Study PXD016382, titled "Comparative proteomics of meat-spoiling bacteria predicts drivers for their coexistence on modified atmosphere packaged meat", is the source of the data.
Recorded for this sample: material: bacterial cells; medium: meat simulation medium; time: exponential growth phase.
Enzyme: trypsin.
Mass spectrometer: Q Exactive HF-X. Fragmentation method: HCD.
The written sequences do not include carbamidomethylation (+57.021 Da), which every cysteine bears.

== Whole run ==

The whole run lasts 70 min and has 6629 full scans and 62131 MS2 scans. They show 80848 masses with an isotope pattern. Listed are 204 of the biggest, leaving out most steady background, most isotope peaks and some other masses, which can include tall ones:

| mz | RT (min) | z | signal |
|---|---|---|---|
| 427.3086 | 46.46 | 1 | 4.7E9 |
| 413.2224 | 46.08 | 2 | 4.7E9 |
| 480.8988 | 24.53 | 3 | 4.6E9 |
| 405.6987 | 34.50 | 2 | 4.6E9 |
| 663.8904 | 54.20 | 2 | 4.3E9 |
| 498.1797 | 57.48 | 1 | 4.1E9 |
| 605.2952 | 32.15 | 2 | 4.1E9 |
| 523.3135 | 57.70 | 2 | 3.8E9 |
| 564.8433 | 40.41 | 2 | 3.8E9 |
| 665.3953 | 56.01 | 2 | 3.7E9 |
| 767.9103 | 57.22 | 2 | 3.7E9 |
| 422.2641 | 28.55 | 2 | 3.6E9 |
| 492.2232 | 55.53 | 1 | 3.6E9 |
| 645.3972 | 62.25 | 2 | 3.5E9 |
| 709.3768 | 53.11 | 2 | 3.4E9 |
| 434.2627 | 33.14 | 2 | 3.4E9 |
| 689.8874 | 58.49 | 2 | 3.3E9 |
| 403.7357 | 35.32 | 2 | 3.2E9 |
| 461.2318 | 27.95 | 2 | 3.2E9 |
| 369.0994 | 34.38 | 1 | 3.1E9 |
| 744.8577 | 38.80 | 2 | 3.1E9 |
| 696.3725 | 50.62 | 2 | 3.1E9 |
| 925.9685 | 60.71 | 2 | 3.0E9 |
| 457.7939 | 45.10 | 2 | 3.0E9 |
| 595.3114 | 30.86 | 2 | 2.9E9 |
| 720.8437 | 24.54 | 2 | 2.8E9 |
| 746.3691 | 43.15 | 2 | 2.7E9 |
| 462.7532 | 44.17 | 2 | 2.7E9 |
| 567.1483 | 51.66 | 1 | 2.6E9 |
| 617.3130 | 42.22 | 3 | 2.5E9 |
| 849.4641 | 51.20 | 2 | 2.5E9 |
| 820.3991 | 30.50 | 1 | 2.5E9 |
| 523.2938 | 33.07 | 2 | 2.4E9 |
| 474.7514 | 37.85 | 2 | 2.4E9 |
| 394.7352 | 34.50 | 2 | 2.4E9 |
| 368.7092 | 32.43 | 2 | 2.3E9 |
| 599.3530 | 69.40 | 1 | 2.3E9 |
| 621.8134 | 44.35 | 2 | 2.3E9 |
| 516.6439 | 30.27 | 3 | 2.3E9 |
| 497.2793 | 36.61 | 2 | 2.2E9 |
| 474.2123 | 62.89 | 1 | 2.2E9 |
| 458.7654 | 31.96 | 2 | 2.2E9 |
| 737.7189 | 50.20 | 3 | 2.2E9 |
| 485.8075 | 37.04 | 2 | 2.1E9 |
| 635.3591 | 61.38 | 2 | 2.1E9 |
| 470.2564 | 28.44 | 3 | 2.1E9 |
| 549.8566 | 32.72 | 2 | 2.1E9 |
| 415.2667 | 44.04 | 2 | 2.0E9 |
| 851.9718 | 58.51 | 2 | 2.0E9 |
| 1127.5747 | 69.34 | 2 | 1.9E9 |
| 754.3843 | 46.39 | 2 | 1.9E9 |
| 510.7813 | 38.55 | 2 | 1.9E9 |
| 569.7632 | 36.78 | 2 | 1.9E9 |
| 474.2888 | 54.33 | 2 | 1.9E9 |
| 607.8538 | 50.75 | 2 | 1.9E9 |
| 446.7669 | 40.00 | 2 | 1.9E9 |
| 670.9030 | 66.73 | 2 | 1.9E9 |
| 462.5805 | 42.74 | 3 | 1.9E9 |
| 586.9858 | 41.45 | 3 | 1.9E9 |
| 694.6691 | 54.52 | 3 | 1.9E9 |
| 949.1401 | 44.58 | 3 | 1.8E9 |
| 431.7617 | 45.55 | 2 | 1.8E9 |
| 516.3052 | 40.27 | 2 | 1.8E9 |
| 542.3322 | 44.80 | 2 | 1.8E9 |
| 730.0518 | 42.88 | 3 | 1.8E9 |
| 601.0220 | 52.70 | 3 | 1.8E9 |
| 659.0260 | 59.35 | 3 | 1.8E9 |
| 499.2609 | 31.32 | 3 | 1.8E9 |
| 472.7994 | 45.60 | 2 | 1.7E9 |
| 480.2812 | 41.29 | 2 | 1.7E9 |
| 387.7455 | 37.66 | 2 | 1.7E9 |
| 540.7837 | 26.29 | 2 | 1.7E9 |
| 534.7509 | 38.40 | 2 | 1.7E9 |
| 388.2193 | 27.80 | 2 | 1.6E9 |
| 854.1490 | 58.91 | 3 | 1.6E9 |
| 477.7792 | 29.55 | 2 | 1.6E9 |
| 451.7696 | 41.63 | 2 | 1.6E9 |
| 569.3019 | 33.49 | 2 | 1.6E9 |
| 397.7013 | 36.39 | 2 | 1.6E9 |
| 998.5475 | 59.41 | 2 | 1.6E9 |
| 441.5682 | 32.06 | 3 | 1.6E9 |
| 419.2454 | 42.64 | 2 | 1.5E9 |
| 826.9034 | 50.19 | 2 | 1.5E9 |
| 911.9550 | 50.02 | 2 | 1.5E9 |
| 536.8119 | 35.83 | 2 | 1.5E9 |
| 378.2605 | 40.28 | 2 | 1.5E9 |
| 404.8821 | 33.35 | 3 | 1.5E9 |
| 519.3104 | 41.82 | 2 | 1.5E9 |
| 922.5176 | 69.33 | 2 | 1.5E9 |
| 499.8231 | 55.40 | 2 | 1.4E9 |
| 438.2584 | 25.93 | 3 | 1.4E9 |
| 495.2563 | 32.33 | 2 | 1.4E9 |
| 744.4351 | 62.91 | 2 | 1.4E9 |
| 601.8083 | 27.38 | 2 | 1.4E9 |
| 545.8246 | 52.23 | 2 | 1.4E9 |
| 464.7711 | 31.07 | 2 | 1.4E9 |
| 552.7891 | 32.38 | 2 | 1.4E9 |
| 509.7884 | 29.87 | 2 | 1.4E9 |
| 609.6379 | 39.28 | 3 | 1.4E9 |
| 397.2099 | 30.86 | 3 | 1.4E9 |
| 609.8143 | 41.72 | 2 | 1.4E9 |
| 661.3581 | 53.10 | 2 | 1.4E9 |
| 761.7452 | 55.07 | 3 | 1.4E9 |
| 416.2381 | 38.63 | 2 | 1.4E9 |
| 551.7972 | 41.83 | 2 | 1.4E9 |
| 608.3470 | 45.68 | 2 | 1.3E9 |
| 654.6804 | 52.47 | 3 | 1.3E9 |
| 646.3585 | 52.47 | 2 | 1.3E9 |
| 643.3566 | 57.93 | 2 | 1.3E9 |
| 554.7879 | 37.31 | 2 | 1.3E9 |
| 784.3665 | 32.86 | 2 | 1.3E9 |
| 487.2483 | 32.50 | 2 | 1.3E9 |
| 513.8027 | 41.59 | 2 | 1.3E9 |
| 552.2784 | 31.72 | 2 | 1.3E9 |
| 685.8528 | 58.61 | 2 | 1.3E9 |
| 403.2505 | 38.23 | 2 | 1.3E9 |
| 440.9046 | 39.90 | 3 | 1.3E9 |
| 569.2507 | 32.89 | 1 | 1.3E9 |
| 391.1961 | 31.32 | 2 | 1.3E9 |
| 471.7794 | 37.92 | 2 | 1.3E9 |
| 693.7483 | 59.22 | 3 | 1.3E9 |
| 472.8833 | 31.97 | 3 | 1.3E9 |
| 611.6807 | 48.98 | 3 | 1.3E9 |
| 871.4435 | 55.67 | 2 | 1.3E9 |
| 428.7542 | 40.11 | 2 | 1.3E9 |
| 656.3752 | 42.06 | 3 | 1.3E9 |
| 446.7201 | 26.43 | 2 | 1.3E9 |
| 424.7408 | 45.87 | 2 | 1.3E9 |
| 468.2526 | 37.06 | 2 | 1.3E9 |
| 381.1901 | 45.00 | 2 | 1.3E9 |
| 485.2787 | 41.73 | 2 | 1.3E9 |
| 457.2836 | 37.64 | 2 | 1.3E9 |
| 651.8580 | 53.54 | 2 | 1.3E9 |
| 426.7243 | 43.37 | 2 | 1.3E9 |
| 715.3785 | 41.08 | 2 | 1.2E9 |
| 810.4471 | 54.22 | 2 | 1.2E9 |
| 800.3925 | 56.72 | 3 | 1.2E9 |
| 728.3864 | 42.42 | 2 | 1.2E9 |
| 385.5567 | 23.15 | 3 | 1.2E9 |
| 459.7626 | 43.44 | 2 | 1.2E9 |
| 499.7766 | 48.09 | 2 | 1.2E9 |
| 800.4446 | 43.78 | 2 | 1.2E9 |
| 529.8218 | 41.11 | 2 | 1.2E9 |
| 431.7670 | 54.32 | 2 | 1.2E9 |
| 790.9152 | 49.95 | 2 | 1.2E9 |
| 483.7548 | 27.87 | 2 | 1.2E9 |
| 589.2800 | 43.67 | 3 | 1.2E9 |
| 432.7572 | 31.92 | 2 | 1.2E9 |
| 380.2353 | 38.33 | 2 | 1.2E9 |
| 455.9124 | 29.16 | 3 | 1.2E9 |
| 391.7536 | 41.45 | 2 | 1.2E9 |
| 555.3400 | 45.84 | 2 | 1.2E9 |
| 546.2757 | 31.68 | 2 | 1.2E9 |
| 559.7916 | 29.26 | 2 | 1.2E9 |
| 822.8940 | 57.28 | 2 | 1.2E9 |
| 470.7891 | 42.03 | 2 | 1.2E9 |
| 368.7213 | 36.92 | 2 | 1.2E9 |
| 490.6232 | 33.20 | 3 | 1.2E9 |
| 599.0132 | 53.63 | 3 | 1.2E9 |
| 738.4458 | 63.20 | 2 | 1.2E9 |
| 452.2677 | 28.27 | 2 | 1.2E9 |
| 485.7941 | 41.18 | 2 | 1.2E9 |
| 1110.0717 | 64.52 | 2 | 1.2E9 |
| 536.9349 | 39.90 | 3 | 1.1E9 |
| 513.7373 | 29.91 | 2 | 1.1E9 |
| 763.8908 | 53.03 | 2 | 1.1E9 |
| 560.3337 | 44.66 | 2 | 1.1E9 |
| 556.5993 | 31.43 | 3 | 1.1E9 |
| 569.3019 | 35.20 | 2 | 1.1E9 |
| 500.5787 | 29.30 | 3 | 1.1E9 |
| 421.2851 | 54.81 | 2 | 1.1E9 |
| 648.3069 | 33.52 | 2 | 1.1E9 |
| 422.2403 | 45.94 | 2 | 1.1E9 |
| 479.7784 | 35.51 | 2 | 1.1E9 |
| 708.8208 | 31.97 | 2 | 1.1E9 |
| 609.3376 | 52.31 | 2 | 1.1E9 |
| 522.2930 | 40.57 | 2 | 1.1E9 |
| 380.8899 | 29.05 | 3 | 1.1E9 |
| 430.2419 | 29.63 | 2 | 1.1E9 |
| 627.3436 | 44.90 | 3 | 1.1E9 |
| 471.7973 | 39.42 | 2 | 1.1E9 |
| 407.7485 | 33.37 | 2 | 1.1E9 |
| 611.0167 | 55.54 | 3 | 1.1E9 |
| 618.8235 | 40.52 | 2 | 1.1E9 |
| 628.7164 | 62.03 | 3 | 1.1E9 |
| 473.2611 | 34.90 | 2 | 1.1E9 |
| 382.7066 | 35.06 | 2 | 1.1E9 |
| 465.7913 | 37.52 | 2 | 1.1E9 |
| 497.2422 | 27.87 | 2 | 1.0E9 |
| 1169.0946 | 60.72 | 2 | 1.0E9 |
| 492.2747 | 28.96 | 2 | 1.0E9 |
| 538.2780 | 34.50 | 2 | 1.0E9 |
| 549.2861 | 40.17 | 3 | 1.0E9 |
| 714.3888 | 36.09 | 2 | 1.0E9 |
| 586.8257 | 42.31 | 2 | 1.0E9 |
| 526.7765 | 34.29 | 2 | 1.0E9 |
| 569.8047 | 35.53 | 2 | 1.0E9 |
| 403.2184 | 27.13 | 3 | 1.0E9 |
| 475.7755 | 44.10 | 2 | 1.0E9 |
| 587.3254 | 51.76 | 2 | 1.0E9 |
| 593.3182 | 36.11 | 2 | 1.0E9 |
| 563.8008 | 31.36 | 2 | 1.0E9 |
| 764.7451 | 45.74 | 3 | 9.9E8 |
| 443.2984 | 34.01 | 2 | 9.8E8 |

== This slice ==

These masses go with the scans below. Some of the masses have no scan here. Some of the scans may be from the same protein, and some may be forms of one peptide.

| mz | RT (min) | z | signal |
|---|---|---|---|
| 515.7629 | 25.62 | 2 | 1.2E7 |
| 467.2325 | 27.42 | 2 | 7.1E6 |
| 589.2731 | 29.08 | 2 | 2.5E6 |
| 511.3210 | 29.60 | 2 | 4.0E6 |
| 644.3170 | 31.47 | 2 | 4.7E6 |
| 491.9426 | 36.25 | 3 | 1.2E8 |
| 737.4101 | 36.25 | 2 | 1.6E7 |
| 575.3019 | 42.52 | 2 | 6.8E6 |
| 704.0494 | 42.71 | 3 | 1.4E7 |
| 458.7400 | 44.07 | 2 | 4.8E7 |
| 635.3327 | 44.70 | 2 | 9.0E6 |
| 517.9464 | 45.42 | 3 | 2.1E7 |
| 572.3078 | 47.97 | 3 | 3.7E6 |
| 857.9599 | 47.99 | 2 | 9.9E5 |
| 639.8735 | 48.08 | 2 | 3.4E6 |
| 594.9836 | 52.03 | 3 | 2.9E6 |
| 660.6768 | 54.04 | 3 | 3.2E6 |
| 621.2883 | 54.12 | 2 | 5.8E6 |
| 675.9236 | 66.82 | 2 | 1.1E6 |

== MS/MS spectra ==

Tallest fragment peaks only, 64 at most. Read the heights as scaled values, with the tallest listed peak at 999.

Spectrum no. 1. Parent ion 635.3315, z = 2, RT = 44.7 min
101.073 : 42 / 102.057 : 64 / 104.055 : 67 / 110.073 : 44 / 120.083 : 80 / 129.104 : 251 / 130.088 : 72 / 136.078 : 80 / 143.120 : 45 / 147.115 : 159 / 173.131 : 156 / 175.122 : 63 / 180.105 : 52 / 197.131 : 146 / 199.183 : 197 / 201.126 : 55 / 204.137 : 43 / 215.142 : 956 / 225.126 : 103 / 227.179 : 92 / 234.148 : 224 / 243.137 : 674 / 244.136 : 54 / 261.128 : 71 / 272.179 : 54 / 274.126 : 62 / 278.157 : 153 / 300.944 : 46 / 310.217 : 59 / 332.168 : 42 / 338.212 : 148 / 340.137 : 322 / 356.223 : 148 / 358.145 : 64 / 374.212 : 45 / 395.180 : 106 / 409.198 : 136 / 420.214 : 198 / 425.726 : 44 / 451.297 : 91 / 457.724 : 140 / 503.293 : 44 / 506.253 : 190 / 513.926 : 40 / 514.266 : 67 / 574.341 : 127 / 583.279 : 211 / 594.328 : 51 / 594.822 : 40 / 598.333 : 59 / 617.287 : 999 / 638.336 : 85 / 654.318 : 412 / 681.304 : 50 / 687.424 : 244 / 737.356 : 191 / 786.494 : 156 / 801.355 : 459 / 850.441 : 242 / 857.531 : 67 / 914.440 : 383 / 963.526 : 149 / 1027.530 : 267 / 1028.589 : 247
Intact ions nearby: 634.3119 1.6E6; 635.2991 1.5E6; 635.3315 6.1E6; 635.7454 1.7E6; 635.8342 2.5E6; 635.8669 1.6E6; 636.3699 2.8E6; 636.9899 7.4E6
Peptide: EIILM[+15.9949]AYGESK (0.99)
From: Glucosamine-6-phosphate deaminase (nagB, A0AAW9K6A6)
Annotated peaks: y1 147.115, y2 234.148, y4 420.214, y5 583.279, y6 654.318, y7 801.355, y8 914.440, y8++ 457.724, y9 1027.530, y9++ 514.266, b2 243.137, b3 356.223, b7 850.441, y1-H2O 129.104, y1-NH3 130.088, y7-CH4SO 737.356, y8-CH4SO++ 425.726, y9-CH4SO 963.526, b2-H2O 225.126, b3-H2O 338.212, b4-H2O 451.297, b5-H2O 598.333, a1 102.057, a2 215.142, II-CO internal 199.183, II internal 227.179, LM[+15.9949] internal 261.128, LM[+15.9949]A internal 332.168, immonium M 104.055, immonium Y 136.078
Looks chimeric with: IEGNAVLALQSR (2+), giving y1 175.122, y5 574.341, y6 687.424, y7 786.494, y8 857.531

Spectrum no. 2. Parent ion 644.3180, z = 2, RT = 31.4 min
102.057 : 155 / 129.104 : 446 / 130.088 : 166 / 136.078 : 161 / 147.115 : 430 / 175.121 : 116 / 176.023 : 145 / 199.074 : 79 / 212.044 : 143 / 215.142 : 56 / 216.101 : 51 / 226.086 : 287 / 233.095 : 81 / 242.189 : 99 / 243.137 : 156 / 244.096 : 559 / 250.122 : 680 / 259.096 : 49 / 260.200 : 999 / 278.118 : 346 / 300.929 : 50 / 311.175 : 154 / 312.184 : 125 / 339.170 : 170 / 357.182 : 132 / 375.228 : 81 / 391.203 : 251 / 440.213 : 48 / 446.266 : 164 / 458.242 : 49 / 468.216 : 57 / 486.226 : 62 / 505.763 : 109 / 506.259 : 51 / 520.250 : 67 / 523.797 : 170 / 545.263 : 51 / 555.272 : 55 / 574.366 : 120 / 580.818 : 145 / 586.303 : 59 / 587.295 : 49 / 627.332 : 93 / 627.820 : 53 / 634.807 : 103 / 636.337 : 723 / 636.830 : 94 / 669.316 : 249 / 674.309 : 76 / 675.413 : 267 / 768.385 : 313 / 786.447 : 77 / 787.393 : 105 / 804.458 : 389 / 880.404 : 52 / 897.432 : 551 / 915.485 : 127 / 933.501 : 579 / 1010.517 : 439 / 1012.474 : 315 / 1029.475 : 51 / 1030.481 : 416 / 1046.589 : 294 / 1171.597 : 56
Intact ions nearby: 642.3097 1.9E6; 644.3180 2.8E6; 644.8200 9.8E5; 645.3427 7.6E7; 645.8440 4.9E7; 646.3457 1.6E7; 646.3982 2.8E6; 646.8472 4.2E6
Peptide: NYLEVNNEHR (0.99)
From: MarR family winged helix-turn-helix transcriptional regulator (RAK27_03395, A0AAW9K5T4)
Annotated peaks: y1 175.121, y2 312.184, y4 555.272, y5 669.316, y6 768.385, y7 897.432, y8 1010.517, y8++ 505.763, y9++ 587.295, b2 278.118, b3 391.203, b4 520.250, y7-NH3 880.404, y7-H2O++ 440.213, a2 250.122, immonium E 102.057, immonium Y 136.078

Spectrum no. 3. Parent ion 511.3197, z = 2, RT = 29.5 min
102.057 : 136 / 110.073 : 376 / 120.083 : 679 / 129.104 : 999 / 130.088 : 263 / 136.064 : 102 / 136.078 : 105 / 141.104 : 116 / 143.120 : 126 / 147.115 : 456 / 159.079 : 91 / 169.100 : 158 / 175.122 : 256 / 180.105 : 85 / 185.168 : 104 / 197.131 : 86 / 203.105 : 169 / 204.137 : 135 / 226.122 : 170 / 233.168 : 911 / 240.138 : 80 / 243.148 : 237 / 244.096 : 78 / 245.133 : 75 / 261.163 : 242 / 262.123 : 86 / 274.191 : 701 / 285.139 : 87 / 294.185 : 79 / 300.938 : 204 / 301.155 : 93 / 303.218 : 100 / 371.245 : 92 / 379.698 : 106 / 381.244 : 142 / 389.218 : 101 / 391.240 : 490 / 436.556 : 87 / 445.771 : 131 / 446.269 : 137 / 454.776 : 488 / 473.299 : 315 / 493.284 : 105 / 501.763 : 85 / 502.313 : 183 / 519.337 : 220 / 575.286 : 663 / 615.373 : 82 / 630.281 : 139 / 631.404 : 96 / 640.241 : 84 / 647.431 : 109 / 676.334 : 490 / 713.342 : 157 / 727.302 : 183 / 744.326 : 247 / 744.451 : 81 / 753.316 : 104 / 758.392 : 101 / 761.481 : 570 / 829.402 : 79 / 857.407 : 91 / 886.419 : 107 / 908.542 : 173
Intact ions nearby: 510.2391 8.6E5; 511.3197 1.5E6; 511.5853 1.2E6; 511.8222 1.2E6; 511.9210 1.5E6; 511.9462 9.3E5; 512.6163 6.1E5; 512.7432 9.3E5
Peptide: LFNKKPFK (0.99)
From: Glucosamine-6-phosphate deaminase (nagB, A0AAW9K6A6)
Annotated peaks: y1 147.115, y2 294.185, y3 391.240, y4 519.337, y5 647.431, y6 761.481, y6++ 381.244, y7 908.542, y7++ 454.776, b2 261.163, b5 631.404, y1-H2O 129.104, y1-NH3 130.088, y6-NH3 744.451, y7-NH3++ 446.269, b2-H2O 243.148, a2 233.168, precursor-H2O++ 502.313, NKK internal 371.245, immonium F 120.083

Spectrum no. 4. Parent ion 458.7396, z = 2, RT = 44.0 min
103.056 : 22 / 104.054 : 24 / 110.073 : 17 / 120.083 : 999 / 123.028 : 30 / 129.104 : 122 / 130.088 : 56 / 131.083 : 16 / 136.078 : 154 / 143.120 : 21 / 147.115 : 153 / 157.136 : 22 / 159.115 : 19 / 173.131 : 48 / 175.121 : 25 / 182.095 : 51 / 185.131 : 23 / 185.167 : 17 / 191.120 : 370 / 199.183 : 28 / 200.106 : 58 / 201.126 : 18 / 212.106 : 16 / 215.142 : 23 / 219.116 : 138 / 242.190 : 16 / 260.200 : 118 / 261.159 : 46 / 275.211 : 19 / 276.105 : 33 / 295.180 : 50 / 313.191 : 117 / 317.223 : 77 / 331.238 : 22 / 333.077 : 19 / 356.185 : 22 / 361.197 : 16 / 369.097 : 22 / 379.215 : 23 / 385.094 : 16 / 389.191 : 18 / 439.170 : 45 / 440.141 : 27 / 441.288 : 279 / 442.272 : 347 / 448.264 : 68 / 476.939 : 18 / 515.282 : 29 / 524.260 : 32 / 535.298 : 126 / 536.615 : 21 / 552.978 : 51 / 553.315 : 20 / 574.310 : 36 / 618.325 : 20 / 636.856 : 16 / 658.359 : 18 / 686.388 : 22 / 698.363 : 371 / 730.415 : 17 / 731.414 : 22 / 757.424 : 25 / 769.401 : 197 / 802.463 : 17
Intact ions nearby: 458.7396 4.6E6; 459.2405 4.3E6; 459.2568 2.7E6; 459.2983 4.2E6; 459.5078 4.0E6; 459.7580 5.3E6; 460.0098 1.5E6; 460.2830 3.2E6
Peptide: FAYSMGIK (0.99)
From: Glucosamine-6-phosphate deaminase (nagB, A0AAW9K6A6)
Annotated peaks: y1 147.115, y2 260.200, y3 317.223, y4 448.264, y5 535.298, y6 698.363, y7 769.401, b2 219.116, y1-H2O 129.104, y1-NH3 130.088, y2-H2O 242.190, a2 191.120, SMG internal 276.105, SMGI internal 389.191, YSMG internal 439.170, immonium M 104.054, immonium F 120.083, immonium Y 136.078

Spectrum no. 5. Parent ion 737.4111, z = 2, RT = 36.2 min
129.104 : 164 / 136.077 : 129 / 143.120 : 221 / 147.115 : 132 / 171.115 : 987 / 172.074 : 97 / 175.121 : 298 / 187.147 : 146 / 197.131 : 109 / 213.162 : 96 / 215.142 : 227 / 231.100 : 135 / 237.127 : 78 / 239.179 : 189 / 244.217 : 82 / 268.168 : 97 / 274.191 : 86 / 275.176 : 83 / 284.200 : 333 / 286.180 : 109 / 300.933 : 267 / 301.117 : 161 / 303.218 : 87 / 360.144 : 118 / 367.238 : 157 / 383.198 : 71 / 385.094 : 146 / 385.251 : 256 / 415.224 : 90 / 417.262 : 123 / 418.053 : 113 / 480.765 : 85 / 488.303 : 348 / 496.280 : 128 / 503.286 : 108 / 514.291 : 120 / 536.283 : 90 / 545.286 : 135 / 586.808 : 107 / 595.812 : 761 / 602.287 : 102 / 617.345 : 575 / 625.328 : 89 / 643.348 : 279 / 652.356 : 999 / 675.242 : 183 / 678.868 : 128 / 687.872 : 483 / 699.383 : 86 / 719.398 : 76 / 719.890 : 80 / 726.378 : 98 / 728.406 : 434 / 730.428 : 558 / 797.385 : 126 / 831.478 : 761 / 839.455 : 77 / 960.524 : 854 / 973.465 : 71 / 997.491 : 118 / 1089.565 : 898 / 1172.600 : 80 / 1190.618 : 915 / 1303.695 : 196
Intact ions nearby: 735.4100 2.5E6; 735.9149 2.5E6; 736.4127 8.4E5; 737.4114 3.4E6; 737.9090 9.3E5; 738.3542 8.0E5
Peptide: VALTEETIEANKR (0.99)
From: Glucosamine-6-phosphate deaminase (nagB, A0AAW9K6A6)
Annotated peaks: y1 175.121, y2 303.218, y3 417.262, y4 488.303, y5 617.345, y6 730.428, y7 831.478, y8 960.524, y8++ 480.765, y9 1089.565, y9++ 545.286, y10 1190.618, y10++ 595.812, y11 1303.695, y11++ 652.356, y12++ 687.872, b2 171.115, b3 284.200, b4 385.251, b5 514.291, y9-H2O++ 536.283, y10-H2O 1172.600, y10-H2O++ 586.808, y11-H2O++ 643.348, y12-H2O++ 678.868, b4-H2O 367.238, b5-H2O 496.280, b6-H2O 625.328, b7-H2O 726.378, b8-H2O 839.455, a2 143.120, precursor-H2O++ 728.406, LT-CO internal 187.147, LT-H2O internal 197.131, LT internal 215.142, TE internal 231.100, ALT-H2O internal 268.168, ALT internal 286.180, TEE internal 360.144, ALTE internal 415.224

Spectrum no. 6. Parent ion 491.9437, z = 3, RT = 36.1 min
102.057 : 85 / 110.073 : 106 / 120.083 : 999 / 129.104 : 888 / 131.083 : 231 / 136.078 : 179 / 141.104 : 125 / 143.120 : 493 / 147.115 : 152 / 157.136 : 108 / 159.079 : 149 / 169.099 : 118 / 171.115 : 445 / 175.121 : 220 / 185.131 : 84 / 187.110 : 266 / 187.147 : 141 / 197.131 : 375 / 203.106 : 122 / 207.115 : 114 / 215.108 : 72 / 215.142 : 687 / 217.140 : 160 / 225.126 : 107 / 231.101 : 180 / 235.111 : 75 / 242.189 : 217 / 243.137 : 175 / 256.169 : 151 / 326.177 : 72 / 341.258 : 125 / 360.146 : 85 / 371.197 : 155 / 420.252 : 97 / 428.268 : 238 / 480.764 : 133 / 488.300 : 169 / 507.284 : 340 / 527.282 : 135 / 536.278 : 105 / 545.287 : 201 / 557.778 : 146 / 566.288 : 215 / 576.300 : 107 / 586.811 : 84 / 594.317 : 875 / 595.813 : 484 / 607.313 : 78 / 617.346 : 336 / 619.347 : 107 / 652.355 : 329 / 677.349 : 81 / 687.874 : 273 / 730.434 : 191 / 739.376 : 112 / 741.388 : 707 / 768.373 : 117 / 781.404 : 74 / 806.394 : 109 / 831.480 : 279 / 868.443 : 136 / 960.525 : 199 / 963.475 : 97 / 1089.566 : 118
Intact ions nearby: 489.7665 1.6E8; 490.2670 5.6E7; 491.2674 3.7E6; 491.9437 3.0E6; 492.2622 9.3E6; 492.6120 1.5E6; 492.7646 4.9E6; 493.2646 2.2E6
The same neutral mass as scan 5, in a different charge state and at about the same time. Recurring here: scan 5's y7, y8, y8++, y9, y9++, y10++, y11++ and y12++.
Peptide: VALTEETIEANKR (0.99)
From: Glucosamine-6-phosphate deaminase (nagB, A0AAW9K6A6)
Annotated peaks: y1 175.121, y4 488.300, y5 617.346, y6 730.434, y7 831.480, y8 960.525, y8++ 480.764, y9 1089.566, y9++ 545.287, y10++ 595.813, y11++ 652.355, y12++ 687.874, b2 171.115, y9-H2O++ 536.278, y10-H2O++ 586.811, a2 143.120, TEE internal 360.146, immonium E 102.057
Looks chimeric with: ELFSSTTAK (2+), giving y1 147.115, b2 243.137, y4 420.252, y5 507.284, y6 594.317, y7 741.388

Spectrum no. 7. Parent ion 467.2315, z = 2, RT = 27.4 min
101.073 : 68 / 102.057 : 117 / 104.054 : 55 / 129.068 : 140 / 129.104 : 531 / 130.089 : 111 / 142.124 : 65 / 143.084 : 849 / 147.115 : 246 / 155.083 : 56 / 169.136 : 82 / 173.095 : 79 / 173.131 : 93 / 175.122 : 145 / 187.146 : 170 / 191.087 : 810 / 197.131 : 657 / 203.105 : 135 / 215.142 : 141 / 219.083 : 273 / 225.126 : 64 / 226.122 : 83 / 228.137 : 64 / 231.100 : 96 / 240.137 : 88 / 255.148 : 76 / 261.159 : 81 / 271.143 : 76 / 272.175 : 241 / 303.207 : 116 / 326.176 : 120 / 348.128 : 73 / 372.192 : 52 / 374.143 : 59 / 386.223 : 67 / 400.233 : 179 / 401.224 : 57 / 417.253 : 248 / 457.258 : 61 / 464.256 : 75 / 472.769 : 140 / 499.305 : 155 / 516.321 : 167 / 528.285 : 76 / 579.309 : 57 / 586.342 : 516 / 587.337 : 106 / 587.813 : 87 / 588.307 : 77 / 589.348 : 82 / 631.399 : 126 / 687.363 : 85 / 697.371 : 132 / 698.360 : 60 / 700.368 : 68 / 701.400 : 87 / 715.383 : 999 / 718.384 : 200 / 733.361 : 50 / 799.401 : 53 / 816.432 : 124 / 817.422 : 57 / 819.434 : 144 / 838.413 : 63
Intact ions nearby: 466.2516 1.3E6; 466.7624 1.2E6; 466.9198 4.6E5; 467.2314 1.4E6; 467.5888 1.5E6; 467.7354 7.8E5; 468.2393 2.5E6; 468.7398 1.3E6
Peptide: SMESVQPR (0.99)
From: Phosphotransferase family protein (RAK27_15640, A0AAW9JWT1)
Annotated peaks: y1 175.122, y2 272.175, y3 400.233, y4 499.305, y5 586.342, y6 715.383, b2 219.083, b3 348.128, y2-NH3 255.148, y6-H2O 697.371, y6-NH3 698.360, a2 191.087, immonium Q 101.073, immonium E 102.057, immonium M 104.054

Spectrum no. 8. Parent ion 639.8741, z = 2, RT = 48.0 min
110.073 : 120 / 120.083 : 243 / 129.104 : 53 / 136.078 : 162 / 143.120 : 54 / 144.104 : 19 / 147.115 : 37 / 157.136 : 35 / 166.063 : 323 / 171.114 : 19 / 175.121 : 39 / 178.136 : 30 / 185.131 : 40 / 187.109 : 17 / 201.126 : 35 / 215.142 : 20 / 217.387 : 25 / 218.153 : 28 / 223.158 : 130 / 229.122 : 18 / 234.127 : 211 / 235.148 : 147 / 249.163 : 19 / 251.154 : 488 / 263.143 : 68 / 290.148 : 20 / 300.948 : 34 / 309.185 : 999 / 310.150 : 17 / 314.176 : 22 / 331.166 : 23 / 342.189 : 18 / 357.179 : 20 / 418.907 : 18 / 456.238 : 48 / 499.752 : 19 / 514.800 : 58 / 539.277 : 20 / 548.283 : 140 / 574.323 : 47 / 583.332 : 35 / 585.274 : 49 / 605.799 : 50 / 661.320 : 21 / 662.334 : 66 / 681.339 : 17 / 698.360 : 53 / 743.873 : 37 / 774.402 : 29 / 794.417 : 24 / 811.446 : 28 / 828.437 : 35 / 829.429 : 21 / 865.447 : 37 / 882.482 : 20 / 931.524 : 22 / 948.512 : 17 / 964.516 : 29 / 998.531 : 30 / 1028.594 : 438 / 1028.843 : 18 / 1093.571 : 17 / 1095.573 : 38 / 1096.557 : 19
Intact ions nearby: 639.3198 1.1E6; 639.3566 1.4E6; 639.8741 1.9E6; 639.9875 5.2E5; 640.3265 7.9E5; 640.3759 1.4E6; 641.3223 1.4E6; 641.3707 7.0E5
Peptide: IHPMLNEILAK (0.99)
From: Phosphotransferase family protein (RAK27_15640, A0AAW9JWT1)
Annotated peaks: y1 147.115, y2 218.153, y9 1028.594, y9++ 514.800, y10++ 583.332, b2 251.154, b8 948.512, y1-H2O 129.104, y2-NH3 201.126, b5-H2O 574.323, a2 223.158, PML internal 342.189, LNE internal 357.179, PMLNE internal 585.274, PMLNEI internal 698.360, immonium H 110.073

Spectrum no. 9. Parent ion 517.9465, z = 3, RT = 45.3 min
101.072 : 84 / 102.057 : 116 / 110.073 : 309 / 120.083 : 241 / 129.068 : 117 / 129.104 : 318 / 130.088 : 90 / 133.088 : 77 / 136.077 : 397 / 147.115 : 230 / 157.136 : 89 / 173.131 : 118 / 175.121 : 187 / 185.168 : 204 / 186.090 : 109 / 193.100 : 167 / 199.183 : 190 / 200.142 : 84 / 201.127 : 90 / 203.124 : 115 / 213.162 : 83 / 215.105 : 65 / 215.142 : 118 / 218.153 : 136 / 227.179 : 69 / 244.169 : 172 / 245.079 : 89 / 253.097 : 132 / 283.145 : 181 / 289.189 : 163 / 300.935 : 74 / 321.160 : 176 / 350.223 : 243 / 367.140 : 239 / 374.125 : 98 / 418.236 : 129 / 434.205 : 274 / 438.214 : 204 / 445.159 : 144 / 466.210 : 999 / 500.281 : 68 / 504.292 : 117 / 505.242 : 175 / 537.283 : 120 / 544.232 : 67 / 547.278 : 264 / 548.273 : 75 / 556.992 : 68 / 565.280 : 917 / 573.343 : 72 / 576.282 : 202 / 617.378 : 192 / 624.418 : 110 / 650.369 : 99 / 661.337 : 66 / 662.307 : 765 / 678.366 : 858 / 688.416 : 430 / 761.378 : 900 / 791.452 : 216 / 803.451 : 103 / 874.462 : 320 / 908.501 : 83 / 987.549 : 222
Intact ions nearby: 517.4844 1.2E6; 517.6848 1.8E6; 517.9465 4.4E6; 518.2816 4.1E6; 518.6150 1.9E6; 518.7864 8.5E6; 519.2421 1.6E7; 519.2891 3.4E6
Peptide: HDNVVLIVDEEAAK (0.99)
From: Glucosamine-6-phosphate deaminase (nagB, A0AAW9K6A6)
Annotated peaks: y1 147.115, y2 218.153, y3 289.189, y4 418.236, y5 547.278, y6 662.307, y7 761.378, y8 874.462, y9 987.549, y12++ 650.369, b2 253.097, b3 367.140, b4 466.210, b5 565.280, b5++ 283.145, b6 678.366, b7 791.452, y1-H2O 129.104, y1-NH3 130.088, y2-H2O 200.142, y2-NH3 201.127, b6-NH3 661.337, a4 438.214, a5 537.283, VL-CO internal 185.168, LI-CO internal 199.183, VL internal 213.162, VD internal 215.105, LI internal 227.179, DE internal 245.079, DEE internal 374.125, DEEA internal 445.159, immonium E 102.057, immonium H 110.073
Looks chimeric with: AGGYAIM[+15.9949]LPK (2+), giving b2 129.068, b3 186.090, y2 244.169, y4 504.292, y5 617.378, y6 688.416, y8 908.501

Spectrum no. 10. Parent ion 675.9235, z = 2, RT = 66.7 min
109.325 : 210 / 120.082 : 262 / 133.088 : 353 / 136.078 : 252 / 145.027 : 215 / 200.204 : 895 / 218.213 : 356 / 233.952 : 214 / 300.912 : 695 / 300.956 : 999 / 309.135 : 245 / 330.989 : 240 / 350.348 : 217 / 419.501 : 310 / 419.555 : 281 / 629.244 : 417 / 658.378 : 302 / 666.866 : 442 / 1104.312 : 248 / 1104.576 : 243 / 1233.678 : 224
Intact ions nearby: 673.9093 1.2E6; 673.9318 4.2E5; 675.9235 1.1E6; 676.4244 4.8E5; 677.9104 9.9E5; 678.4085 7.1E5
Peptide: not identified

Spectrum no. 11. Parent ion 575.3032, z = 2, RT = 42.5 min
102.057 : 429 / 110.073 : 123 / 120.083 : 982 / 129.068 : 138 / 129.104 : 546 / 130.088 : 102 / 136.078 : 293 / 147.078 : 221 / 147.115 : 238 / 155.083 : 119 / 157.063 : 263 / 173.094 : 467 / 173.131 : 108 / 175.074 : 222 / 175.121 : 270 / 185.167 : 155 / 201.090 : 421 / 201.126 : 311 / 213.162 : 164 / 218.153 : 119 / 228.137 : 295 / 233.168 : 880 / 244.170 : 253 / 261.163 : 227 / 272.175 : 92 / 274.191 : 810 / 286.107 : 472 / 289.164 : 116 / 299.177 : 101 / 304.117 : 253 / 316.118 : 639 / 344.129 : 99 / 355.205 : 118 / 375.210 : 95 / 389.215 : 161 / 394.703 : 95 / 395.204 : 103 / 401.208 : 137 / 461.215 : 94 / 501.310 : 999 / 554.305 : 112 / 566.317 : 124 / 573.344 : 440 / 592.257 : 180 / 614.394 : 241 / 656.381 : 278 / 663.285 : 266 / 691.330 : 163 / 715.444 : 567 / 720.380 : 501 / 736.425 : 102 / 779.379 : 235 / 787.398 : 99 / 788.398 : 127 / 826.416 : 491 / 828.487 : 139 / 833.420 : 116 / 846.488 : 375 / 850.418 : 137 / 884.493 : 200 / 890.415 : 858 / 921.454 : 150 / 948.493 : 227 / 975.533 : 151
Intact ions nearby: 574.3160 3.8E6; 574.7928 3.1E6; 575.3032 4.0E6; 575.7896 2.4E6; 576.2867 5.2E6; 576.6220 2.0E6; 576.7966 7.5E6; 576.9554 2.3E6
Peptide: SSEMTLPSVAK (0.99)
From: Phosphotransferase family protein (RAK27_15640, A0AAW9JWT1)
Annotated peaks: y1 147.115, y2 218.153, y5 501.310, y6 614.394, y7 715.444, y8 846.488, y9 975.533, b2 175.074, b3 304.117, y1-H2O 129.104, y1-NH3 130.088, y2-NH3 201.126, b2-H2O 157.063, b3-H2O 286.107, a2 147.078, PSVA internal 355.205, immonium E 102.057
Looks chimeric with: AEDIM[+15.9949]ALDVR (2+), giving y1 175.121, b2 201.090, y2 274.191, b3 316.118, y5 573.344, y6 720.380, y8 948.493

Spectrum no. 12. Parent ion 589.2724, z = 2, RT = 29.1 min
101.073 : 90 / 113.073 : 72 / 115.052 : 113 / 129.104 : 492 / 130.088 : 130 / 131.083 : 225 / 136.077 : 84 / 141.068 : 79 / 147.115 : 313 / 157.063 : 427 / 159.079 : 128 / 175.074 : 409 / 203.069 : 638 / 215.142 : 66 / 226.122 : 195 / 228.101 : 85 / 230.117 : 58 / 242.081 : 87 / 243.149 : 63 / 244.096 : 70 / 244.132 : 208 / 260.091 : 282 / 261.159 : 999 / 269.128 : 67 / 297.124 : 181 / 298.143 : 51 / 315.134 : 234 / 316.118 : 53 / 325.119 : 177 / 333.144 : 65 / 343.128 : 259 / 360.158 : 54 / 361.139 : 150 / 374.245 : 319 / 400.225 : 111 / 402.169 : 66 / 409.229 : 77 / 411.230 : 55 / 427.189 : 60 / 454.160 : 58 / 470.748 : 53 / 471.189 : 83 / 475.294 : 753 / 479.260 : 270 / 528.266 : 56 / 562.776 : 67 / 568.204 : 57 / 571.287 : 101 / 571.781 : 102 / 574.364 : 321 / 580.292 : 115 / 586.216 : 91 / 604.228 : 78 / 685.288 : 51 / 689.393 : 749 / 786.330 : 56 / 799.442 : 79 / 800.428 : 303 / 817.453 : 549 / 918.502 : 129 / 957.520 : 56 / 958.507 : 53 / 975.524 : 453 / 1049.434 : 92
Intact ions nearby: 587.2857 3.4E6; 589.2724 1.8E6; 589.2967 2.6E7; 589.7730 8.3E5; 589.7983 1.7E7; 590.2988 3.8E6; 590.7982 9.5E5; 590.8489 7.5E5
Peptide: KDEYSNMYK (0.90)
From: MarR family winged helix-turn-helix transcriptional regulator (RAK27_03395, A0AAW9K5T4)
Annotated peaks: y1 147.115, y8 1049.434, b2 244.132, y1-NH3 130.088, b2-H2O 226.122, b6-H2O++ 360.158, immonium Y 136.077

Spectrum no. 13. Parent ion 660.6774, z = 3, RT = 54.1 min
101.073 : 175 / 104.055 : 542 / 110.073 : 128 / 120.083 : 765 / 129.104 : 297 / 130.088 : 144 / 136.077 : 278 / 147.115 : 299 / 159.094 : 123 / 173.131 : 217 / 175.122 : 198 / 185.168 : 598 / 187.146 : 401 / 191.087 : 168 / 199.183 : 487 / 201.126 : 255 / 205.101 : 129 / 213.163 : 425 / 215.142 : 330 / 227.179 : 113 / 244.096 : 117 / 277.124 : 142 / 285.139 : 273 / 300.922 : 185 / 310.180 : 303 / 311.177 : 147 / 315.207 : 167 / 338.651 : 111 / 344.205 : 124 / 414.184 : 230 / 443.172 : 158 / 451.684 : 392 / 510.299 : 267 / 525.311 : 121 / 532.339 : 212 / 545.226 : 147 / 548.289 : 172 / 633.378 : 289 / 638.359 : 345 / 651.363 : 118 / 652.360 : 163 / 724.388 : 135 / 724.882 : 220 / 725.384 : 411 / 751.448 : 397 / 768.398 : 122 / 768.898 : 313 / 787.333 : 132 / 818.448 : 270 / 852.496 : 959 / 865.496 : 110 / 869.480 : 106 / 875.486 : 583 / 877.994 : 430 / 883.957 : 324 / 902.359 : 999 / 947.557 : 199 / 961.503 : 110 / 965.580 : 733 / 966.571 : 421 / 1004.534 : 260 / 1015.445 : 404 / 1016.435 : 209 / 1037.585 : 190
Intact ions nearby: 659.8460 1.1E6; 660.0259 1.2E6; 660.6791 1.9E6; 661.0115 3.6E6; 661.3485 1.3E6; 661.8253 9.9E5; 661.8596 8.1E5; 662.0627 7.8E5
Peptide: FHEMNQDILTLQSIYK (0.99)
From: Phosphotransferase family protein (RAK27_15640, A0AAW9JWT1)
Annotated peaks: y1 147.115, y2 310.180, y4 510.299, y5 638.359, y6 751.448, y7 852.496, y8 965.580, b2 285.139, b3 414.184, b4 545.226, b6 787.333, b7 902.359, b7++ 451.684, b8 1015.445, y1-H2O 129.104, y1-NH3 130.088, b7-NH3++ 443.172, SI-CO internal 173.131, LT-CO internal 187.146, IL-CO internal 199.183, SI internal 201.126, LT internal 215.142, IL internal 227.179, QD internal 244.096, immonium Q 101.073, immonium M 104.055, immonium H 110.073, immonium F 120.083, immonium Y 136.077

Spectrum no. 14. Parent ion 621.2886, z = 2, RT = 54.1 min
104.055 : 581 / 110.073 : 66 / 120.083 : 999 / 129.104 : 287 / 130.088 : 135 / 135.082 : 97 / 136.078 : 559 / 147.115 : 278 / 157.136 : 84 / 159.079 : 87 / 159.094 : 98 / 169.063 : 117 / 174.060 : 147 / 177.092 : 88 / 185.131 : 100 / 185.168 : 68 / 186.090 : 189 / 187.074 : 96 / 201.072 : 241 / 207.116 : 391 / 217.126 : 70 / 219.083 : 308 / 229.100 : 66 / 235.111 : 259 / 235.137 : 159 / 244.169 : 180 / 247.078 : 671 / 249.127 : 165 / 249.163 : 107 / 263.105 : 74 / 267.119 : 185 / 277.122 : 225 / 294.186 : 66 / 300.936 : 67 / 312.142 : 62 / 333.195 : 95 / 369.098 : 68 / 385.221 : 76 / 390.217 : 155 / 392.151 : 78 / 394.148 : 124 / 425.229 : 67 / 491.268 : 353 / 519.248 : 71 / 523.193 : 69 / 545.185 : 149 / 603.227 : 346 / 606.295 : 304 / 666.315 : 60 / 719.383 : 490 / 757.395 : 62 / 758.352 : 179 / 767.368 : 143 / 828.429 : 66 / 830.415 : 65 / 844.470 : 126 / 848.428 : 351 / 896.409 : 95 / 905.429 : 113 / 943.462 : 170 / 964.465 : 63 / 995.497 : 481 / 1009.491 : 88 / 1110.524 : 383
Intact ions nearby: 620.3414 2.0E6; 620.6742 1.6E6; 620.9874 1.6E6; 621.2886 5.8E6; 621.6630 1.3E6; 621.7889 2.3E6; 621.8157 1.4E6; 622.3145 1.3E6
Peptide: MDFEIDTGWK (0.99)
From: Phosphotransferase family protein (RAK27_15640, A0AAW9JWT1)
Annotated peaks: y1 147.115, y2 333.195, y3 390.217, y4 491.268, y5 606.295, y6 719.383, y7 848.428, y8 995.497, y9 1110.524, b2 247.078, b3 394.148, b4 523.193, y1-H2O 129.104, y1-NH3 130.088, y7-H2O 830.415, a2 219.083, TG internal 159.079, DF-CO internal 235.111, FE-CO internal 249.127, DF internal 263.105, FE internal 277.122, DFE internal 392.151, immonium M 104.055, immonium F 120.083, immonium W 159.094

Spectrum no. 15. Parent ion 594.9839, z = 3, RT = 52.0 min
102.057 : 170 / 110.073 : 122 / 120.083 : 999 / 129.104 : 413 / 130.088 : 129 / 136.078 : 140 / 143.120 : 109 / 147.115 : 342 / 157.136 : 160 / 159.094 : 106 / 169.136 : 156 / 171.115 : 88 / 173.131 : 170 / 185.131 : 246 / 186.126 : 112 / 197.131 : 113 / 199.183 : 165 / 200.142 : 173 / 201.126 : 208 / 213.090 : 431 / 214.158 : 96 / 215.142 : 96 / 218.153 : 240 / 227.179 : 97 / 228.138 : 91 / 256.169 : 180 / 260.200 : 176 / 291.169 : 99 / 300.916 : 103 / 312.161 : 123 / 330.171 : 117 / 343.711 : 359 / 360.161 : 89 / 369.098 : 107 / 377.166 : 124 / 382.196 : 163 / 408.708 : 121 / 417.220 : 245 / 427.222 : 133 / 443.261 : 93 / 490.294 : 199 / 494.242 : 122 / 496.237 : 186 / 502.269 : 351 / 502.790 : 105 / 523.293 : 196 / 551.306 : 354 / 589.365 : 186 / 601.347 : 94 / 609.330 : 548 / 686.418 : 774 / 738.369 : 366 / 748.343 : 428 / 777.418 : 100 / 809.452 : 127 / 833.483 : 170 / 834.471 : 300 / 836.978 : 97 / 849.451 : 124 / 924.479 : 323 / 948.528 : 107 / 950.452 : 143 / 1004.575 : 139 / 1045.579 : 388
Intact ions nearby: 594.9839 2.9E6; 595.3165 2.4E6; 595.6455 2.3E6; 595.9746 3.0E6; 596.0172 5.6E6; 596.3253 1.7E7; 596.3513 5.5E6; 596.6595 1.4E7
Peptide: MIHNLEPDFPVTELK (0.99)
From: MarR family winged helix-turn-helix transcriptional regulator (RAK27_03395, A0AAW9K5T4)
Annotated peaks: y1 147.115, y2 260.200, y4 490.294, y5 589.365, y6 686.418, y6++ 343.711, y7 833.483, y9 1045.579, y9++ 523.293, b3 382.196, b4 496.237, b5 609.330, b6 738.369, b8 950.452, y1-H2O 129.104, y1-NH3 130.088, VTE-H2O internal 312.161, VTE internal 330.171, PDF internal 360.161, PVTE internal 427.222, HNLE internal 494.242, immonium E 102.057, immonium H 110.073, immonium F 120.083

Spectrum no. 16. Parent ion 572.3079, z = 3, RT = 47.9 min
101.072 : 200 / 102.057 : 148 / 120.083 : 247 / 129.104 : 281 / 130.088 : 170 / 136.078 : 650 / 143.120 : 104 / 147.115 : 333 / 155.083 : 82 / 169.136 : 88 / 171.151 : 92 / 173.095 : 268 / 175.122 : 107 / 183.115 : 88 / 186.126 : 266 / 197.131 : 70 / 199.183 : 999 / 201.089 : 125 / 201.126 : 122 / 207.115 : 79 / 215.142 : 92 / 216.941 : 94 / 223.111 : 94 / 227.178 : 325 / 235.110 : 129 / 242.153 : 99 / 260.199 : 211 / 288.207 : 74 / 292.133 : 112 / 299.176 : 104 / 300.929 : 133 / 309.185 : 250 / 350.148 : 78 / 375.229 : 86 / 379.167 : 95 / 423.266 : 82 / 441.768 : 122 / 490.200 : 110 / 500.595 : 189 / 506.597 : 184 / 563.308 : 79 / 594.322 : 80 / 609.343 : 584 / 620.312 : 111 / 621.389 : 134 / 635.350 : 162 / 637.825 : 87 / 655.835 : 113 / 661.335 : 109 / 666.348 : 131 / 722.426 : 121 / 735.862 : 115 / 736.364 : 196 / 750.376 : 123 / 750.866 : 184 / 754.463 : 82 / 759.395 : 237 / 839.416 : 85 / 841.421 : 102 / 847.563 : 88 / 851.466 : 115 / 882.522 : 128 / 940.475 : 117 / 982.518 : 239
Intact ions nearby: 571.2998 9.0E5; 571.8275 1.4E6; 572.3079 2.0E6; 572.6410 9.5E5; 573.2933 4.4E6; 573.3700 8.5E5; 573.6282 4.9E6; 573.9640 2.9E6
Peptide: LIQSYQMELPHDLK (0.99)
From: Phosphotransferase family protein (RAK27_15640, A0AAW9JWT1)
Annotated peaks: y1 147.115, y2 260.199, y3 375.229, y5 609.343, y6 722.426, y7 851.466, y8 982.518, b2 227.178, y1-H2O 129.104, y1-NH3 130.088, y12-H2O++ 735.862, y12-NH3++ 736.364, a2 199.183, PHD internal 350.148, QSY internal 379.167, immonium Q 101.072, immonium E 102.057, immonium Y 136.078

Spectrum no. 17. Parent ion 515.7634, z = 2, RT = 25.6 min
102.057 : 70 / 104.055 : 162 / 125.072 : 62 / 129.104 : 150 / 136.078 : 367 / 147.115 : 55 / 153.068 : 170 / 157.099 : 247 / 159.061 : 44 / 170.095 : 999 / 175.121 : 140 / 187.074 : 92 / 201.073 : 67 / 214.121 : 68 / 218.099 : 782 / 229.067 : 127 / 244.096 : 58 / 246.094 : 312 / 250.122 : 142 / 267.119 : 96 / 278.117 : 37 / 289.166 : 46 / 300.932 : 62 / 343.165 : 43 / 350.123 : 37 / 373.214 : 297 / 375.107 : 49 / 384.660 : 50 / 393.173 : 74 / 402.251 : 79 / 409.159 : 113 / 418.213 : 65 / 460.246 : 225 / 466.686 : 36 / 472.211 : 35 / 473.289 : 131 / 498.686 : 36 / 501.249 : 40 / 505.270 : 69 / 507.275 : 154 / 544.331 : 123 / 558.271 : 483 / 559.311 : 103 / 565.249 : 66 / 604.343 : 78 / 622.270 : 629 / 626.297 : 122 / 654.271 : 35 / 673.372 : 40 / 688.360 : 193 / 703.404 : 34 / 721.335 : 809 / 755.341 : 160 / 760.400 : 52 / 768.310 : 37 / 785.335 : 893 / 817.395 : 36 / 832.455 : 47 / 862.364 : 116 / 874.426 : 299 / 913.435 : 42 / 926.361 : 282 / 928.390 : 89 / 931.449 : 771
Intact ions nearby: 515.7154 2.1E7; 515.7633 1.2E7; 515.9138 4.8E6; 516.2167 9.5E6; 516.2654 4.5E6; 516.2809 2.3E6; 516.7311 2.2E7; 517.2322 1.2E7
Peptide: VGGEEVSPEK (0.99)
From: Phosphotransferase family protein (RAK27_15640, A0AAW9JWT1)
Annotated peaks: y1 147.115, y3 373.214, y4 460.246, y5 559.311, y6 688.360, y8 874.426, y9 931.449, b2 157.099, b3 214.121, b4 343.165, b5 472.211, y9-H2O 913.435, a2 129.104, GGE internal 244.096, immonium E 102.057

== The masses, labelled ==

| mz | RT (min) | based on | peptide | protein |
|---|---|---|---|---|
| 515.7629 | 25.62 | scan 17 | VGGEEVSPEK | Phosphotransferase family protein (A0AAW9JWT1) |
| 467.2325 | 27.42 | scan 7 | SMESVQPR | Phosphotransferase family protein (A0AAW9JWT1) |
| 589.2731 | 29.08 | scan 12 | KDEYSNMYK | MarR family winged helix-turn-helix transcriptional regulator (A0AAW9K5T4) |
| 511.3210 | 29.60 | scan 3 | LFNKKPFK | nagB |
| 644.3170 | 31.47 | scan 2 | NYLEVNNEHR | MarR family winged helix-turn-helix transcriptional regulator (A0AAW9K5T4) |
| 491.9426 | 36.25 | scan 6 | VALTEETIEANKR | nagB |
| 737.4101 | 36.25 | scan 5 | VALTEETIEANKR | nagB |
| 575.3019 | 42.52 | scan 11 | SSEMTLPSVAK | Phosphotransferase family protein (A0AAW9JWT1) |
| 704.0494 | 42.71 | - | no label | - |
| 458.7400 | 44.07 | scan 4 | FAYSMGIK | nagB |
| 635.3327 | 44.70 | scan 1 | EIILM[+15.9949]AYGESK | nagB |
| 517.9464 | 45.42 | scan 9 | HDNVVLIVDEEAAK | nagB |
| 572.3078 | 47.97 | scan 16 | LIQSYQMELPHDLK | Phosphotransferase family protein (A0AAW9JWT1) |
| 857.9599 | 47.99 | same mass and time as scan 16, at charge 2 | LIQSYQMELPHDLK | Phosphotransferase family protein (A0AAW9JWT1) |
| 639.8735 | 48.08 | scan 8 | IHPMLNEILAK | Phosphotransferase family protein (A0AAW9JWT1) |
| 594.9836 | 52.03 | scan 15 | MIHNLEPDFPVTELK | MarR family winged helix-turn-helix transcriptional regulator (A0AAW9K5T4) |
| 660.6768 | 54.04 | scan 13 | FHEMNQDILTLQSIYK | Phosphotransferase family protein (A0AAW9JWT1) |
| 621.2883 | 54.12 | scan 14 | MDFEIDTGWK | Phosphotransferase family protein (A0AAW9JWT1) |
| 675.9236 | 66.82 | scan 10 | no label | - |

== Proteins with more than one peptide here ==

- Scans 1, 3, 4, 5, 6 and 9: 5 peptides of Glucosamine-6-phosphate deaminase (nagB, A0AAW9K6A6). These scans cover residues 83-90, 146-158, 169-176, 183-193 and 217-230 of its 234 residues.
- Scans 2, 12 and 15: 3 peptides of MarR family winged helix-turn-helix transcriptional regulator (RAK27_03395, A0AAW9K5T4). These scans cover residues 136-169 of its 171 residues.
- Scans 7, 8, 11, 13, 14, 16 and 17: 7 peptides of Phosphotransferase family protein (RAK27_15640, A0AAW9JWT1). These scans cover residues 1-10, 78-88, 106-140, 147-154 and 243-258 of its 265 residues.